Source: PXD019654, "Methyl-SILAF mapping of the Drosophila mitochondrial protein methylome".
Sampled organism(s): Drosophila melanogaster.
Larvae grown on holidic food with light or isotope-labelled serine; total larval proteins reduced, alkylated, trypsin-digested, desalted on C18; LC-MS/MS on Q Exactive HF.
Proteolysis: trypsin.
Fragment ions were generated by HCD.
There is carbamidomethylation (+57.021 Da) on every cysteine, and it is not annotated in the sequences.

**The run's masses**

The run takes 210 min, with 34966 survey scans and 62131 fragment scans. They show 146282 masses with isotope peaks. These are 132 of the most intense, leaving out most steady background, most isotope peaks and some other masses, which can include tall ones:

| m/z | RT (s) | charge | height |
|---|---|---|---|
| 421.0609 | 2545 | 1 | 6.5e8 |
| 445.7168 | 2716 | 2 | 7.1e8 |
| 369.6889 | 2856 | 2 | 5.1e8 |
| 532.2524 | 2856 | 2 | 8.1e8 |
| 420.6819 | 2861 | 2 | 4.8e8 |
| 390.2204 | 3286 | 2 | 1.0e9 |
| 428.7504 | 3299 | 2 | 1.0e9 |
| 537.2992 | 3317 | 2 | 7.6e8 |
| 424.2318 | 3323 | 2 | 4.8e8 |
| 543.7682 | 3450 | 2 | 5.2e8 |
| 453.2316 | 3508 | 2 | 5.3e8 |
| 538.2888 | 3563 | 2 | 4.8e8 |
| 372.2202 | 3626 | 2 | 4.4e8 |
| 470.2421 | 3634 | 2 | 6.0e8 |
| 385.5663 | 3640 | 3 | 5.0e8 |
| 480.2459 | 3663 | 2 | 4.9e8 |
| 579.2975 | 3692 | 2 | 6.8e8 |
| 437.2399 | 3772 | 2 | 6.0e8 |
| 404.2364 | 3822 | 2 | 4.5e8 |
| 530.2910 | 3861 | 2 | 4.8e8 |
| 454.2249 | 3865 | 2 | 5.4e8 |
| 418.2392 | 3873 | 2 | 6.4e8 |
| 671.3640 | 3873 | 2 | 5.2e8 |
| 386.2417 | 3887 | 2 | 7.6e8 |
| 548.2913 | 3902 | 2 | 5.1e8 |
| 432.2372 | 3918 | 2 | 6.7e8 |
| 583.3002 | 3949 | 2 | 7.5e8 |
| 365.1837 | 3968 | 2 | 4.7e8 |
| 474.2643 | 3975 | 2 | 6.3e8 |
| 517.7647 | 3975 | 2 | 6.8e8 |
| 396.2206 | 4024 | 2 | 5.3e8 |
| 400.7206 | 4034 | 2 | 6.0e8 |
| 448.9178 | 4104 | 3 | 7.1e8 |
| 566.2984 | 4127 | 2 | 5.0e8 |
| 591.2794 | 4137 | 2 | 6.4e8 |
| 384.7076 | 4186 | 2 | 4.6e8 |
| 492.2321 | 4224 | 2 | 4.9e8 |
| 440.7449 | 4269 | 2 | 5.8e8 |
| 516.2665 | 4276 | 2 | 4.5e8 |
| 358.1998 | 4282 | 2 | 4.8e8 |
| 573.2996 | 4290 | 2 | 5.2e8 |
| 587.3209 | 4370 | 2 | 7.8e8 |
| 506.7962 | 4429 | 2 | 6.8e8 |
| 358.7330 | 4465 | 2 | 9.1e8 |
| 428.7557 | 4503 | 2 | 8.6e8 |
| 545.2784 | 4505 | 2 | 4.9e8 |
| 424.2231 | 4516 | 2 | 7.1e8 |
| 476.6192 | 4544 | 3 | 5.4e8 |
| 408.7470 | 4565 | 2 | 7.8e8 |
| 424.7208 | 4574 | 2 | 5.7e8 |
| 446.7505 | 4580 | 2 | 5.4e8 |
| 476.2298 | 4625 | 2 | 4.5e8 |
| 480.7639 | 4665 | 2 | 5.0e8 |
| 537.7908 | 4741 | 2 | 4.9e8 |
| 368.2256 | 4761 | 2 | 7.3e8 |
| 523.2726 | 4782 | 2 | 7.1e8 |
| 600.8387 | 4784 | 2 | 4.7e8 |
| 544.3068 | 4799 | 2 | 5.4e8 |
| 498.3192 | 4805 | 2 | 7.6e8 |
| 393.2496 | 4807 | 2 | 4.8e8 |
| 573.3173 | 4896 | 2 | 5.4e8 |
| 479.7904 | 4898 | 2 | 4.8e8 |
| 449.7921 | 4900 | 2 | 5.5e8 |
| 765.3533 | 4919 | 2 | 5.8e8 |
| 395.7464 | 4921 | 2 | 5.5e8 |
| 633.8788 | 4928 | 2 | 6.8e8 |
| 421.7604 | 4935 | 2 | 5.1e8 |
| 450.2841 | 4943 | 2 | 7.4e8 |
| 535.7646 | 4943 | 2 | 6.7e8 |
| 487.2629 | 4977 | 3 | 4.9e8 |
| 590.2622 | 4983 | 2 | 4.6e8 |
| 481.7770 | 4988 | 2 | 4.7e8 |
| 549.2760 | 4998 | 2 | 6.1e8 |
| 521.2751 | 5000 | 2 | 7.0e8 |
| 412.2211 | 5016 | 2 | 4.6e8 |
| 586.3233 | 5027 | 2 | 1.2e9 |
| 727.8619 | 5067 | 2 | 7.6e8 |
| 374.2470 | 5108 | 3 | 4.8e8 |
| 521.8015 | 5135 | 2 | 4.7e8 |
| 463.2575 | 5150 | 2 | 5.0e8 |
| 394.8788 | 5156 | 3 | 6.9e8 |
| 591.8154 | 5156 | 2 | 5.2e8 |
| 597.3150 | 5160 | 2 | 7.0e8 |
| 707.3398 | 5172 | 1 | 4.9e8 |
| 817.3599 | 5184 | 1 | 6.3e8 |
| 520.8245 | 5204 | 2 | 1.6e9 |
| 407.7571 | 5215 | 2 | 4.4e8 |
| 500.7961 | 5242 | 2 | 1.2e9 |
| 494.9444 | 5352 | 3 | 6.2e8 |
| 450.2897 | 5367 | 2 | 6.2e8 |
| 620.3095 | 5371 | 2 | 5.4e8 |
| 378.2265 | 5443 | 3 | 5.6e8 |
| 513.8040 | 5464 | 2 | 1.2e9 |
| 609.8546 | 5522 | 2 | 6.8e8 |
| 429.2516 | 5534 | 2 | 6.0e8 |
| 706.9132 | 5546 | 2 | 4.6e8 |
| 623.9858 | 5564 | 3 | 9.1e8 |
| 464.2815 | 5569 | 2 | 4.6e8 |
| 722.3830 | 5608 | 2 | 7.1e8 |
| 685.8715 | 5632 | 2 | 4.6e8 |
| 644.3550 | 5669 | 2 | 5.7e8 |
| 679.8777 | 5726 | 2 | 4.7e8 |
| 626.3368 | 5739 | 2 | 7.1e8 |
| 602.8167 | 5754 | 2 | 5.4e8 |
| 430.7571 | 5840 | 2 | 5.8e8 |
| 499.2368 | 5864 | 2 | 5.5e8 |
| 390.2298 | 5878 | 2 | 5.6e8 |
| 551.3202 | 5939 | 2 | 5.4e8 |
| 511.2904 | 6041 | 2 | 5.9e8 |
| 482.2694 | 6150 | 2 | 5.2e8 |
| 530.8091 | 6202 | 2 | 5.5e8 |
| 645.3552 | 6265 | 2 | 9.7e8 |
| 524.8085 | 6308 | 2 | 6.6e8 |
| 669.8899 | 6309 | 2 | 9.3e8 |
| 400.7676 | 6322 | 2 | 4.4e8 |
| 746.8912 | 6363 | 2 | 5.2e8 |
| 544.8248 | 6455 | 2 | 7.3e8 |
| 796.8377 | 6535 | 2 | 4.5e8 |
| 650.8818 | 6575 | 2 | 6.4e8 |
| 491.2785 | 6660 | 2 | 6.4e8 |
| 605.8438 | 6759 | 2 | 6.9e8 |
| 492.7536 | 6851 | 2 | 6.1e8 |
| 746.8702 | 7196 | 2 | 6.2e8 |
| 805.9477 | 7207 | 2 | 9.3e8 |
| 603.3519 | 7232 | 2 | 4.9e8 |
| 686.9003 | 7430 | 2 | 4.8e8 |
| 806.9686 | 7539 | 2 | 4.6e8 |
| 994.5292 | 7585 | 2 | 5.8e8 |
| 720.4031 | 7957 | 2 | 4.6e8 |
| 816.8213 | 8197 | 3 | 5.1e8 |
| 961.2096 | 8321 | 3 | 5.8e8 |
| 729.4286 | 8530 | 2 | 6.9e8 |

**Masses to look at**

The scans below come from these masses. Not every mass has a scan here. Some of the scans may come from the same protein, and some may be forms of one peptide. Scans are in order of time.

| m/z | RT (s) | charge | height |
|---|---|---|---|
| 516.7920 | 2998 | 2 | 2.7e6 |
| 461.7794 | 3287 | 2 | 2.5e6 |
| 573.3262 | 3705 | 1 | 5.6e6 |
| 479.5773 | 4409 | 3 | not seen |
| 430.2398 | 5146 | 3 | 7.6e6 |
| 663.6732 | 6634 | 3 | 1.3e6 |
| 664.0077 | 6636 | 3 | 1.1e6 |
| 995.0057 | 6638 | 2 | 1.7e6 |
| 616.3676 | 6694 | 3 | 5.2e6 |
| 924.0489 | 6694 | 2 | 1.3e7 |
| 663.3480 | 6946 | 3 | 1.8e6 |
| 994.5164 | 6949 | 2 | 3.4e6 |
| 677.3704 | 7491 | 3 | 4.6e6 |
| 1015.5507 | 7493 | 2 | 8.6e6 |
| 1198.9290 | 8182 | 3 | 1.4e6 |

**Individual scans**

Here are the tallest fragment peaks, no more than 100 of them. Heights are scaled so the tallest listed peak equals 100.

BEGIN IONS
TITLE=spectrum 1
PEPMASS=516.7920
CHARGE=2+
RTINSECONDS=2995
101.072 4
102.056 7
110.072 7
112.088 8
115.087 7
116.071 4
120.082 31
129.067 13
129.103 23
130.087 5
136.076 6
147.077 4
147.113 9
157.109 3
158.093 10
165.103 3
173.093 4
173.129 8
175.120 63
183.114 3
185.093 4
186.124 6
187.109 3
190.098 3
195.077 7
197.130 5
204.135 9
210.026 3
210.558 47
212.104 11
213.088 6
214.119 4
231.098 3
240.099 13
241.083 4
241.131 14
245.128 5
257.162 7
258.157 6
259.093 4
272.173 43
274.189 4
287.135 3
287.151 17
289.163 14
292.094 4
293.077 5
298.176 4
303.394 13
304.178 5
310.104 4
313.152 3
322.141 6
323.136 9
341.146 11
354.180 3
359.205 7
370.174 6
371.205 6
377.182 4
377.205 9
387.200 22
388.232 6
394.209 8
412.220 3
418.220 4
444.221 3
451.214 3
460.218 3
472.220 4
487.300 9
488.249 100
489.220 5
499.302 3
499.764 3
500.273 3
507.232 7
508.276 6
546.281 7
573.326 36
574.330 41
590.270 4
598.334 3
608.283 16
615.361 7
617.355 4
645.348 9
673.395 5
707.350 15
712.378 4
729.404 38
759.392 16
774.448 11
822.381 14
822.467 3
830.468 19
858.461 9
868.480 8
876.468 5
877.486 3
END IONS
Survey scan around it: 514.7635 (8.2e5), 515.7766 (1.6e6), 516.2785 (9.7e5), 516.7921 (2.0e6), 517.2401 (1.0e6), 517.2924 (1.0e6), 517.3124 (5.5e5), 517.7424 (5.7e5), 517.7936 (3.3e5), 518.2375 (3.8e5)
Shortlist:
1. FRNQVNVR: 0.99
Peak identities:
101.072 immonium Q
112.088 immonium R-17
120.082 immonium F
157.109 y1-18
158.093 y1-17
175.120 y1
257.162 y2-17
274.189 y2
287.151 b2-17
304.178 b2
371.205 y3-17
388.232 y3
418.220 b3
487.300 y4
508.276 precursor-17(2+)
546.281 b4
598.334 y5-17
615.361 y5
617.355 a5
645.348 b5
712.378 y6-17
729.404 y6
759.392 b6
830.468 a7
858.461 b7
868.480 y7-17

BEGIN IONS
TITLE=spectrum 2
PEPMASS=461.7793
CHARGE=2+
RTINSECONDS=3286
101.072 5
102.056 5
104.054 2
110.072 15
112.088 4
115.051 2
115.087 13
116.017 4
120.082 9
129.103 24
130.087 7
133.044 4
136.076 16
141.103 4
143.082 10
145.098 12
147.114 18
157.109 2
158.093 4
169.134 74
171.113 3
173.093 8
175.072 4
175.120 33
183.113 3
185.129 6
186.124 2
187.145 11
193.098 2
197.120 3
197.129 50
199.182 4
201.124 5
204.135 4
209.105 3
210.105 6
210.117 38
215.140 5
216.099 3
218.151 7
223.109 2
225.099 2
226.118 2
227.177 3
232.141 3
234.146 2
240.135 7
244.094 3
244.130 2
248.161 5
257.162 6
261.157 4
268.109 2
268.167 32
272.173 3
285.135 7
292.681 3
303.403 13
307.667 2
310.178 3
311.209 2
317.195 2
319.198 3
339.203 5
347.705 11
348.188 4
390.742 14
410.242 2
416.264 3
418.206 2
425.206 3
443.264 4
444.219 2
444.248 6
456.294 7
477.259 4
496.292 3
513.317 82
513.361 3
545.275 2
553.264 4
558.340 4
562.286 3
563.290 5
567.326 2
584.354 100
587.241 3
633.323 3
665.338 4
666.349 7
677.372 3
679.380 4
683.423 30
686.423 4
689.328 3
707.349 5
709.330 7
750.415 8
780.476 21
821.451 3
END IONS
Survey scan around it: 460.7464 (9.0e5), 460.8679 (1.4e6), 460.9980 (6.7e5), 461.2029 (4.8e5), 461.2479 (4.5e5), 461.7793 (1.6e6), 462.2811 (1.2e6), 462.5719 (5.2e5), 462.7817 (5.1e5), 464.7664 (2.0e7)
Shortlist:
1. AAPVAPVAAR: 0.99
Peak identities:
112.088 immonium R-17
115.087 a2
143.082 b2
157.109 y1-18
158.093 y1-17
175.120 y1
240.135 b3
257.162 y5(2+)
268.167 internal APV
292.681 y6(2+)
311.209 a4
317.195 y3
339.203 b4
390.742 y8(2+)
410.242 b5
416.264 y4
496.292 y5-17
513.317 y5
567.326 y6-17
584.354 y6
683.423 y7
780.476 y8

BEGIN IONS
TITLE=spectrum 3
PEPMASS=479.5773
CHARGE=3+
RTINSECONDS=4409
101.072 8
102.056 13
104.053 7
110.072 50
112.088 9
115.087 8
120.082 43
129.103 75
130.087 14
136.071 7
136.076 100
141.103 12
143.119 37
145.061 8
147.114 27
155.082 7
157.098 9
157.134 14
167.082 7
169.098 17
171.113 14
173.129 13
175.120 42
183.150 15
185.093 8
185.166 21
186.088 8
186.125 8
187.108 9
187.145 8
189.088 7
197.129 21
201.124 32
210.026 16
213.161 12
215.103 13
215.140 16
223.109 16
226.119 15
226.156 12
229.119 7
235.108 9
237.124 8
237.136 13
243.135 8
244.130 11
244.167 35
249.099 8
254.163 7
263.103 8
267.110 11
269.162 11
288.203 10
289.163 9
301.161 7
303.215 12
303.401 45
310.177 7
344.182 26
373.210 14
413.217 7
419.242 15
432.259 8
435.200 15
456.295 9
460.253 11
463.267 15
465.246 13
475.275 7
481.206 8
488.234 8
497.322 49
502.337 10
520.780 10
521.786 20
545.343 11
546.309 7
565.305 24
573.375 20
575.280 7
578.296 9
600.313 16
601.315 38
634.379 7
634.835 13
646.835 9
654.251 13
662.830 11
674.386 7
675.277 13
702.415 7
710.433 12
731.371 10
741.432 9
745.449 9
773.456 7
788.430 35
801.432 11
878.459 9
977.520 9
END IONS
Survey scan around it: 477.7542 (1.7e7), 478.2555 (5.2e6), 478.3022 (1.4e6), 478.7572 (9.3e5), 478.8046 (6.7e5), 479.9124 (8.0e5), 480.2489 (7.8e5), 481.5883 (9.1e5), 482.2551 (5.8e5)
Shortlist:
1. GSYSLIEPDGSRR: 0.99
Peak identities:
102.056 immonium E
112.088 immonium R-17
136.076 immonium Y
145.061 b2
175.120 y1
344.182 y6(2+)
465.246 y8(2+)
475.275 y4
521.786 y9(2+)
565.305 y10(2+)
646.835 y11(2+)

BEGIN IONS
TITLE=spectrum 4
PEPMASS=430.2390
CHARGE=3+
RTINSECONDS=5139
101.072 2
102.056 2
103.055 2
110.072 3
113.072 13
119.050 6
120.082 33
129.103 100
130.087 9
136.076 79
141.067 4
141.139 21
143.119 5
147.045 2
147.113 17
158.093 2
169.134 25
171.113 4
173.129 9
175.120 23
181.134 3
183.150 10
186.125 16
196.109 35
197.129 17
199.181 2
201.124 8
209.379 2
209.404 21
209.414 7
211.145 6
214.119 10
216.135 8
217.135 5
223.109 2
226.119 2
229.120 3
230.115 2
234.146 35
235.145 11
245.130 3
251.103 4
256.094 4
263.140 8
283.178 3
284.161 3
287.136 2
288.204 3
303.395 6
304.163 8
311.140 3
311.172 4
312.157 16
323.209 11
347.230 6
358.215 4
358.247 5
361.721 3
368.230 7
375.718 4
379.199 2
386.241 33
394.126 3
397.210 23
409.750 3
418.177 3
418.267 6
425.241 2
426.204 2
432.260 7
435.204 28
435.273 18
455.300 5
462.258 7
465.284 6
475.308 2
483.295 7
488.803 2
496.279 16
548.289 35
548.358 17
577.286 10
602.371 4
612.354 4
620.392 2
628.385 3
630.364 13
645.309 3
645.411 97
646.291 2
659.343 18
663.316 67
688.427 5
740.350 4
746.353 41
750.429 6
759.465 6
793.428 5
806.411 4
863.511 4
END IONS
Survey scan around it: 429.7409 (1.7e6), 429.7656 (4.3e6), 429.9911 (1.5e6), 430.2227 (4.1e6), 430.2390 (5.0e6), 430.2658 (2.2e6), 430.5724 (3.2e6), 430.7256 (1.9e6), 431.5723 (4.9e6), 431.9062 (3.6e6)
Shortlist:
1. KGTVPFYVYSK: 0.99
Peak identities:
120.082 immonium F
129.103 y1-18
130.087 y1-17
136.076 immonium Y
147.113 y1
186.125 b2
216.135 y2-18
234.146 y2
358.247 a4
368.230 b4-18
379.199 y3-18
386.241 b4
397.210 y3
426.204 internal YVY
455.300 a5
465.284 b5-18
483.295 b5
496.279 y4
602.371 a6
612.354 b6-18
630.364 b6
659.343 y5
793.428 b7
806.411 y6
Probable second peptide in the scan: DKGKHALIIYDDLSK [z=4] - y3 347.230, y4 462.258, y5 577.286, y6 740.350, b7 750.429, b8 863.511

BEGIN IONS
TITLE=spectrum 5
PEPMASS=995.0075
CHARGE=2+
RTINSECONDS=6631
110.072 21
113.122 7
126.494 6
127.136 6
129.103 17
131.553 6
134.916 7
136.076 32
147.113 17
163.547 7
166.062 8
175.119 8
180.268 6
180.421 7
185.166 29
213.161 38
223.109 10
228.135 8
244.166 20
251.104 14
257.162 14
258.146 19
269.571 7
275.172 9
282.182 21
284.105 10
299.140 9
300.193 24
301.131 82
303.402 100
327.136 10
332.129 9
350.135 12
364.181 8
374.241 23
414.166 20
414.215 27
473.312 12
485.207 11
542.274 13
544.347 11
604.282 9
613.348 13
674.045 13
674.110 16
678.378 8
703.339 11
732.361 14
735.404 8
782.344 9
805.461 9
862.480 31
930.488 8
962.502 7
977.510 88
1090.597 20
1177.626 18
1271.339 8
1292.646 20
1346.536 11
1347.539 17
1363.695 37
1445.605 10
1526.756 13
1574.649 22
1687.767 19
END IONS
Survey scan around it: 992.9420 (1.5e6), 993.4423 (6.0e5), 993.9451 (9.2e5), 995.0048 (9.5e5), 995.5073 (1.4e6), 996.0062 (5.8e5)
Shortlist:
1. IVSYYADSIN(+0.98)GFNAVVQK: 0.99
Peak identities:
129.103 y1-18
136.076 immonium Y
147.113 y1
185.166 a2
213.161 b2
223.109 internal SY-28
228.135 internal VQ
251.104 internal SY
257.162 y2-18
258.146 y2-17
275.172 y2
282.182 b3-18
299.140 internal YY-28
300.193 b3
327.136 internal YY
350.135 internal YAD
374.241 y3
414.166 internal SYY
473.312 y4
485.207 internal SYYA
544.347 y5
805.461 y7
862.480 y8
977.510 y9
1090.597 y10
1177.626 y11
1292.646 y12
1363.695 y13
1526.756 y14

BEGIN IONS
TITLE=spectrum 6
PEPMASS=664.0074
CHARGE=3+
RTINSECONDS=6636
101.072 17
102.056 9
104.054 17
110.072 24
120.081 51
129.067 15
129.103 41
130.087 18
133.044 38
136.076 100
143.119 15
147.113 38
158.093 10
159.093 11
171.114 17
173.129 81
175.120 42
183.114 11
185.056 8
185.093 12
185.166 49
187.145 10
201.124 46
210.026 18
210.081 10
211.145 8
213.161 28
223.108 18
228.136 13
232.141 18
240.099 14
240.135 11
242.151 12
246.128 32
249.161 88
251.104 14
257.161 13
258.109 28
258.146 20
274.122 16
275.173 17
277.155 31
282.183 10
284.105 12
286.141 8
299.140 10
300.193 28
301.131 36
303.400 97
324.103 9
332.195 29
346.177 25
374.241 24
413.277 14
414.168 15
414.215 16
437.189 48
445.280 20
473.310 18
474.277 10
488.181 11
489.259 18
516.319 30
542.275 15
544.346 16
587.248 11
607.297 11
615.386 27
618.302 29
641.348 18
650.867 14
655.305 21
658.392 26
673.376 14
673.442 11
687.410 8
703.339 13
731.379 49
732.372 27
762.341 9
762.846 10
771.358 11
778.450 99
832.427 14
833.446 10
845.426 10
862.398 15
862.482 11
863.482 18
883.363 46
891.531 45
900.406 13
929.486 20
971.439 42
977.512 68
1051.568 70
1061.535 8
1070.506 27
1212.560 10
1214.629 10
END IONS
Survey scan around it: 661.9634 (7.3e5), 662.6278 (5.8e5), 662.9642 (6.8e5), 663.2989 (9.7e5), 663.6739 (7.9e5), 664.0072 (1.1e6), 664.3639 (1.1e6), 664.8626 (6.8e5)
Shortlist:
1. IVSYYADSIN(+0.98)GFNAVVQK picked at isotope +1: 0.90
Peak identities:
101.072 immonium Q
120.081 immonium F
129.103 y1-18
130.087 y1-17
136.076 immonium Y
147.113 y1
185.166 a2
213.161 b2
257.161 y2-18
258.146 y2-17
275.173 y2
282.183 b3-18
286.141 internal IN(+0.98)G
300.193 b3
374.241 y3
414.168 internal SYY
473.310 y4
489.259 y9(2+)
544.346 y5
658.392 y6
862.482 y8
863.482 y8+i
977.512 y9

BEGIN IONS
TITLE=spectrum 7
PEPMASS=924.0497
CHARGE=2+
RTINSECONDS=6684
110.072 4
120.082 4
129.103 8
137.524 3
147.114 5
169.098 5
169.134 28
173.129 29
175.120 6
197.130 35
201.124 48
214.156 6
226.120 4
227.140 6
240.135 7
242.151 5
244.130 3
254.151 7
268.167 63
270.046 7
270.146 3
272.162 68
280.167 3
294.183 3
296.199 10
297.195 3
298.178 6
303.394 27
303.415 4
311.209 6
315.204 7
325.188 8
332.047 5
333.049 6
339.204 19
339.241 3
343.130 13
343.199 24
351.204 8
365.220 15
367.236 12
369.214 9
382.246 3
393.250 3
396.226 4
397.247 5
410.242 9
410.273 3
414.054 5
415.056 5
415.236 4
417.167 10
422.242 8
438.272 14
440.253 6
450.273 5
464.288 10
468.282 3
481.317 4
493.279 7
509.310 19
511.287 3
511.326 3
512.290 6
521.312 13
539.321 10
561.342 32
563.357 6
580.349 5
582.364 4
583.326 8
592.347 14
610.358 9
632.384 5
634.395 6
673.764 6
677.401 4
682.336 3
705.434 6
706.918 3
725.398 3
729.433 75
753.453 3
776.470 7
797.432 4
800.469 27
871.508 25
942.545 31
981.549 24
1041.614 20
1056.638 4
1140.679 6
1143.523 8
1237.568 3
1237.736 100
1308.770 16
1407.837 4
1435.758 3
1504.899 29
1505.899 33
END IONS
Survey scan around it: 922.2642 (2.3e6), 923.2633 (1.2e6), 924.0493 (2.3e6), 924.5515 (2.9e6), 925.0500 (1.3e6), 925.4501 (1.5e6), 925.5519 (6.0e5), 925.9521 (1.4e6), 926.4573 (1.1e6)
Shortlist:
1. TVAAPVAPVVAAAPAPVFAK: 0.99
Peak identities:
120.082 immonium F
129.103 y1-18
147.114 y1
169.098 internal AP
169.134 internal PV-28
173.129 a2
197.130 internal PV
201.124 b2
240.135 internal AAP
242.151 internal VAA
254.151 b3-18
268.167 internal APV
272.162 b3
296.199 internal PVV
315.204 a4
325.188 b4-18
339.204 internal VAAP
343.199 b4
365.220 y3
367.236 internal VAPV
415.236 internal APVF
422.242 b5-18
438.272 internal PVVAA
440.253 b5
464.288 y4
509.310 internal PVVAAA
511.326 a6
512.290 internal PAPVF
521.312 y11(2+)
539.321 b6
561.342 y5
563.357 internal PVAPVV
582.364 a7
583.326 internal PAPVFA
592.347 b7-18
610.358 b7
632.384 y6
729.433 y7
800.469 y8
871.508 y9
942.545 y10
1041.614 y11
1140.679 y12
1237.736 y13
1308.770 y14
1407.837 y15
1504.899 y16
1505.899 y16+i

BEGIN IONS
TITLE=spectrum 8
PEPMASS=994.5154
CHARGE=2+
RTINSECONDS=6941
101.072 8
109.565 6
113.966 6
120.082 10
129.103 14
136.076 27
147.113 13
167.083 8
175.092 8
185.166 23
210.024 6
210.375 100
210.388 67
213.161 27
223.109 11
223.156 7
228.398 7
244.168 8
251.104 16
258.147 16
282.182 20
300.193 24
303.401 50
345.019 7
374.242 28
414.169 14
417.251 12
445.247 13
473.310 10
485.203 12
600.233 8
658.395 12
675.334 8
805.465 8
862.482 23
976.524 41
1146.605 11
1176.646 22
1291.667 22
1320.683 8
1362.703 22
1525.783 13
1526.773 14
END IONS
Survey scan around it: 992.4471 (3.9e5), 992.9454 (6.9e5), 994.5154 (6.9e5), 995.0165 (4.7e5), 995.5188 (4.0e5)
Against scan 5, the neutral mass is about 0.98 Da lighter. The peaks in common include scan 5's b2, b3, y1, y3, y4, y7 and y8. Shifted by that mass: scan 5's y9 to 976.524, y11 to 1176.646, y12 to 1291.667, y13 to 1362.703, y14 to 1525.783.
Shortlist:
1. IVSYYADSINGFNAVVQK: 0.99
Peak identities:
101.072 immonium Q
120.082 immonium F
129.103 y1-18
136.076 immonium Y
147.113 y1
185.166 a2
213.161 b2
223.109 internal SY-28
251.104 internal SY
258.147 y2-17
282.182 b3-18
300.193 b3
374.242 y3
414.169 internal SYY
445.247 b4-18
473.310 y4
485.203 internal SYYA
658.395 y6
805.465 y7
862.482 y8
976.524 y9
1176.646 y11
1291.667 y12
1362.703 y13
1525.783 y14

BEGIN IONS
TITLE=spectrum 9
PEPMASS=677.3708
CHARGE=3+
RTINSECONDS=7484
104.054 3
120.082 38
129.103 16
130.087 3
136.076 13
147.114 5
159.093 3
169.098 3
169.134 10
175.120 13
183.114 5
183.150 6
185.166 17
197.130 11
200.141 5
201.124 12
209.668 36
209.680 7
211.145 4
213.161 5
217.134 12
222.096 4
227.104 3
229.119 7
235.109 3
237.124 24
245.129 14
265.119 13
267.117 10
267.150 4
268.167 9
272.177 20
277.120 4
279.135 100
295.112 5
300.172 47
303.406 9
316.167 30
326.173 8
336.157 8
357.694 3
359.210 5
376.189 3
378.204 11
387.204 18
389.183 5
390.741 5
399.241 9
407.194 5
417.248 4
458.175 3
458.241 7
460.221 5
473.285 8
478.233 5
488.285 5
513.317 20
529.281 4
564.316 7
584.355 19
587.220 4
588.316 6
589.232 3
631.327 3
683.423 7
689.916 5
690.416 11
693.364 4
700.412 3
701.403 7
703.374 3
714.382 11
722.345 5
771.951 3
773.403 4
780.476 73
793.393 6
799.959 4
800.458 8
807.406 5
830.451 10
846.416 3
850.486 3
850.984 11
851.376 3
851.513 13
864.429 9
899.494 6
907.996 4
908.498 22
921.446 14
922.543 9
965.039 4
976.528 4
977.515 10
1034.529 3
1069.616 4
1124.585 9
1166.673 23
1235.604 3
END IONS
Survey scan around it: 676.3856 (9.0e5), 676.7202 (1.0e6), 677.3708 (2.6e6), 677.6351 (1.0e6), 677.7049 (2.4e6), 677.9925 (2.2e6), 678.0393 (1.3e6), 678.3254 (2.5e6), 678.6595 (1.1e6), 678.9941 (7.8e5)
Compared with scan 2, the neutral mass is about 1107.55 Da heavier. The peaks in common include that scan's y1, y5, y6, y7, y8 and y8(2+).
Shortlist:
1. TYAAAPFAAPFAAPVAPVAAR: 0.99
Peak identities:
120.082 immonium F
136.076 immonium Y
175.120 y1
237.124 a2
265.119 b2
268.167 internal APV
316.167 internal APF
336.157 b3
387.204 internal AAPF
389.183 b4-18
390.741 y8(2+)
399.241 y4-17
407.194 b4
460.221 b5-18
478.233 b5
513.317 y5
584.355 y6
631.327 internal PFAAPF
683.423 y7
780.476 y8
793.393 b8
846.416 b9-18
851.513 y9
864.429 b9
922.543 y10
1069.616 y11
1166.673 y12
Probable second peptide in the scan: MYYEPLSNINNEFIER [z=3] - b2 295.112, y3 417.248, b3 458.175, y4 564.316, b4 587.220, y5 693.364, y6 807.406, y7 921.446, y8 1034.529, y10 1235.604

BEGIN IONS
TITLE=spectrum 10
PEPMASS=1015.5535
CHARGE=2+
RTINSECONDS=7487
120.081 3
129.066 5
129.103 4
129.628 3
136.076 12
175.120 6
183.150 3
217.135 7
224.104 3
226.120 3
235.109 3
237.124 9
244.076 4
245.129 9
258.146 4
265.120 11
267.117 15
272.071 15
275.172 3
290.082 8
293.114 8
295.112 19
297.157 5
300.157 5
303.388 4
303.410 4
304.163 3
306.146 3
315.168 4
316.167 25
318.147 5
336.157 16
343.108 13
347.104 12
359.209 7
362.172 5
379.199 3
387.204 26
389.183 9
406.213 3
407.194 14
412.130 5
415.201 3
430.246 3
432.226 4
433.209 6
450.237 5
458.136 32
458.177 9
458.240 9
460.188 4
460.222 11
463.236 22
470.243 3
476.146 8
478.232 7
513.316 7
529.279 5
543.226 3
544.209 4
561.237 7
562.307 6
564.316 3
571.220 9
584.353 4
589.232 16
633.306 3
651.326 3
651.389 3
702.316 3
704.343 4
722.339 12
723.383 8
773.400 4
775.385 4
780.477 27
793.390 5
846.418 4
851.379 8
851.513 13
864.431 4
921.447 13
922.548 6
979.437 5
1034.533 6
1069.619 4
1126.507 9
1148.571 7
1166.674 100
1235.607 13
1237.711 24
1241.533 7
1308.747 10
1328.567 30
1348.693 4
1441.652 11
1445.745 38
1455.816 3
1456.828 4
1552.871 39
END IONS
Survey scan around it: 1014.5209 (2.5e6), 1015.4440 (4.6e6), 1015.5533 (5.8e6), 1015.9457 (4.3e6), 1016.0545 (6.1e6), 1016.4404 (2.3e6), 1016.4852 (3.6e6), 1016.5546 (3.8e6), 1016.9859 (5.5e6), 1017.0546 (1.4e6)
The same neutral mass as scan 9, in a different charge state and at about the same time. The peaks in common include that scan's y1, y5, y6, y8, y9, y10, y11 and y12.
Shortlist:
1. TYAAAPFAAPFAAPVAPVAAR: 0.99
Peak identities:
120.081 immonium F
136.076 immonium Y
175.120 y1
237.124 a2
265.120 b2
306.146 internal YAA
316.167 internal APF
318.147 b3-18
336.157 b3
379.199 a4
387.204 internal AAPF
389.183 b4-18
407.194 b4
450.237 a5
460.222 b5-18
478.232 b5
513.316 y5
584.353 y6
704.343 b7-18
775.385 b8-18
780.477 y8
793.390 b8
846.418 b9-18
851.513 y9
864.431 b9
922.548 y10
1069.619 y11
1166.674 y12
1237.711 y13
1308.747 y14
1455.816 y15
1456.828 y15+i
1552.871 y16

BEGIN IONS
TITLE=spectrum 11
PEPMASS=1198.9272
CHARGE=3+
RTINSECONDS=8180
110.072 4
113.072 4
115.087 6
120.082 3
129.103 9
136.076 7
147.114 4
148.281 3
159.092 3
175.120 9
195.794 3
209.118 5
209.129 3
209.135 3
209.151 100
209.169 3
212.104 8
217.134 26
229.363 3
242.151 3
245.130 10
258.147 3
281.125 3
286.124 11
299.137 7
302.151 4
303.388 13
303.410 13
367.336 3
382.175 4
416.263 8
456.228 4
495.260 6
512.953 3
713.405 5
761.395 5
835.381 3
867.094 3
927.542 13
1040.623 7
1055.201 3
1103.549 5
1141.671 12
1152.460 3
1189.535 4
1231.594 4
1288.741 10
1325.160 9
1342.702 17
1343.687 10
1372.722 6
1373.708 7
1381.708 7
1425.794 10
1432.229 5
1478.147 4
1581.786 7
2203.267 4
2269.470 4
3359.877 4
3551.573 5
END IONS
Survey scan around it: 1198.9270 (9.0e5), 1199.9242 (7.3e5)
Shortlist:
1. GMPFPN(+0.98)STLTQNTQEIDYMHFTLGNQIVLQR: 0.65
2. GMPFPNSTLTQNTQEIDYMHFTLGNQIVLQR picked at isotope +1: 0.25
A deamidated peptide is hard to tell from a heavier isotope of the unmodified one.
Peak identities under the best match:
110.072 immonium H
120.082 immonium F
136.076 immonium Y
175.120 y1
286.124 b3
416.263 y3
713.405 y12(2+)
927.542 y8
1040.623 y9
1141.671 y10
1288.741 y11
1325.160 y22(2+)
1381.708 y23(2+)
1425.794 y12
1432.229 y24(2+)
1581.786 y27(2+)

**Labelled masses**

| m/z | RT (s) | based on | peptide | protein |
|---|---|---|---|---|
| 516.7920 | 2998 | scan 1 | FRNQVNVR | mRpS5 |
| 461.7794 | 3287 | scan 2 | AAPVAPVAAR | Cpr64Ad |
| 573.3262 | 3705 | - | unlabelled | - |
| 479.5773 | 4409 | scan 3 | GSYSLIEPDGSRR | Cpr64Ad |
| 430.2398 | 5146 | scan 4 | KGTVPFYVYSK | mRpS5 |
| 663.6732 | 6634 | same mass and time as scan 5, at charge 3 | IVSYYADSIN(+0.98)GFNAVVQK | Cpr64Ad |
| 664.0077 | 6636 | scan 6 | IVSYYADSIN(+0.98)GFNAVVQK picked at isotope +1 | Cpr64Ad |
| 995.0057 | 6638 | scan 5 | IVSYYADSIN(+0.98)GFNAVVQK | Cpr64Ad |
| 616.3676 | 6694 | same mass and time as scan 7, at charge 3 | TVAAPVAPVVAAAPAPVFAK | Cpr64Ad |
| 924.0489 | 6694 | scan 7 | TVAAPVAPVVAAAPAPVFAK | Cpr64Ad |
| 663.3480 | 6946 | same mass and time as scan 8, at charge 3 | IVSYYADSINGFNAVVQK | Cpr64Ad |
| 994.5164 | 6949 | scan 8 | IVSYYADSINGFNAVVQK | Cpr64Ad |
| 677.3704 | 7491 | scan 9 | TYAAAPFAAPFAAPVAPVAAR | Cpr64Ad |
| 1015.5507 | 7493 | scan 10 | TYAAAPFAAPFAAPVAPVAAR | Cpr64Ad |
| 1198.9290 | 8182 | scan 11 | GMPFPN(+0.98)STLTQNTQEIDYMHFTLGNQIVLQR (uncertain) | mRpS5 |

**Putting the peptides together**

- Scans 1, 4 and 11: 3 peptides of Small ribosomal subunit protein uS5m (mRpS5, Q8SYP9). These scans cover residues 338-379 and 391-398 of its 407 residues.
- Scans 2, 3, 5, 6, 7, 8, 9 and 10: 5 peptides of Cuticular protein 64Ad (Cpr64Ad, Q9VZF9). These scans cover residues 79-99, 174-204 and 220-239 of its 247 residues.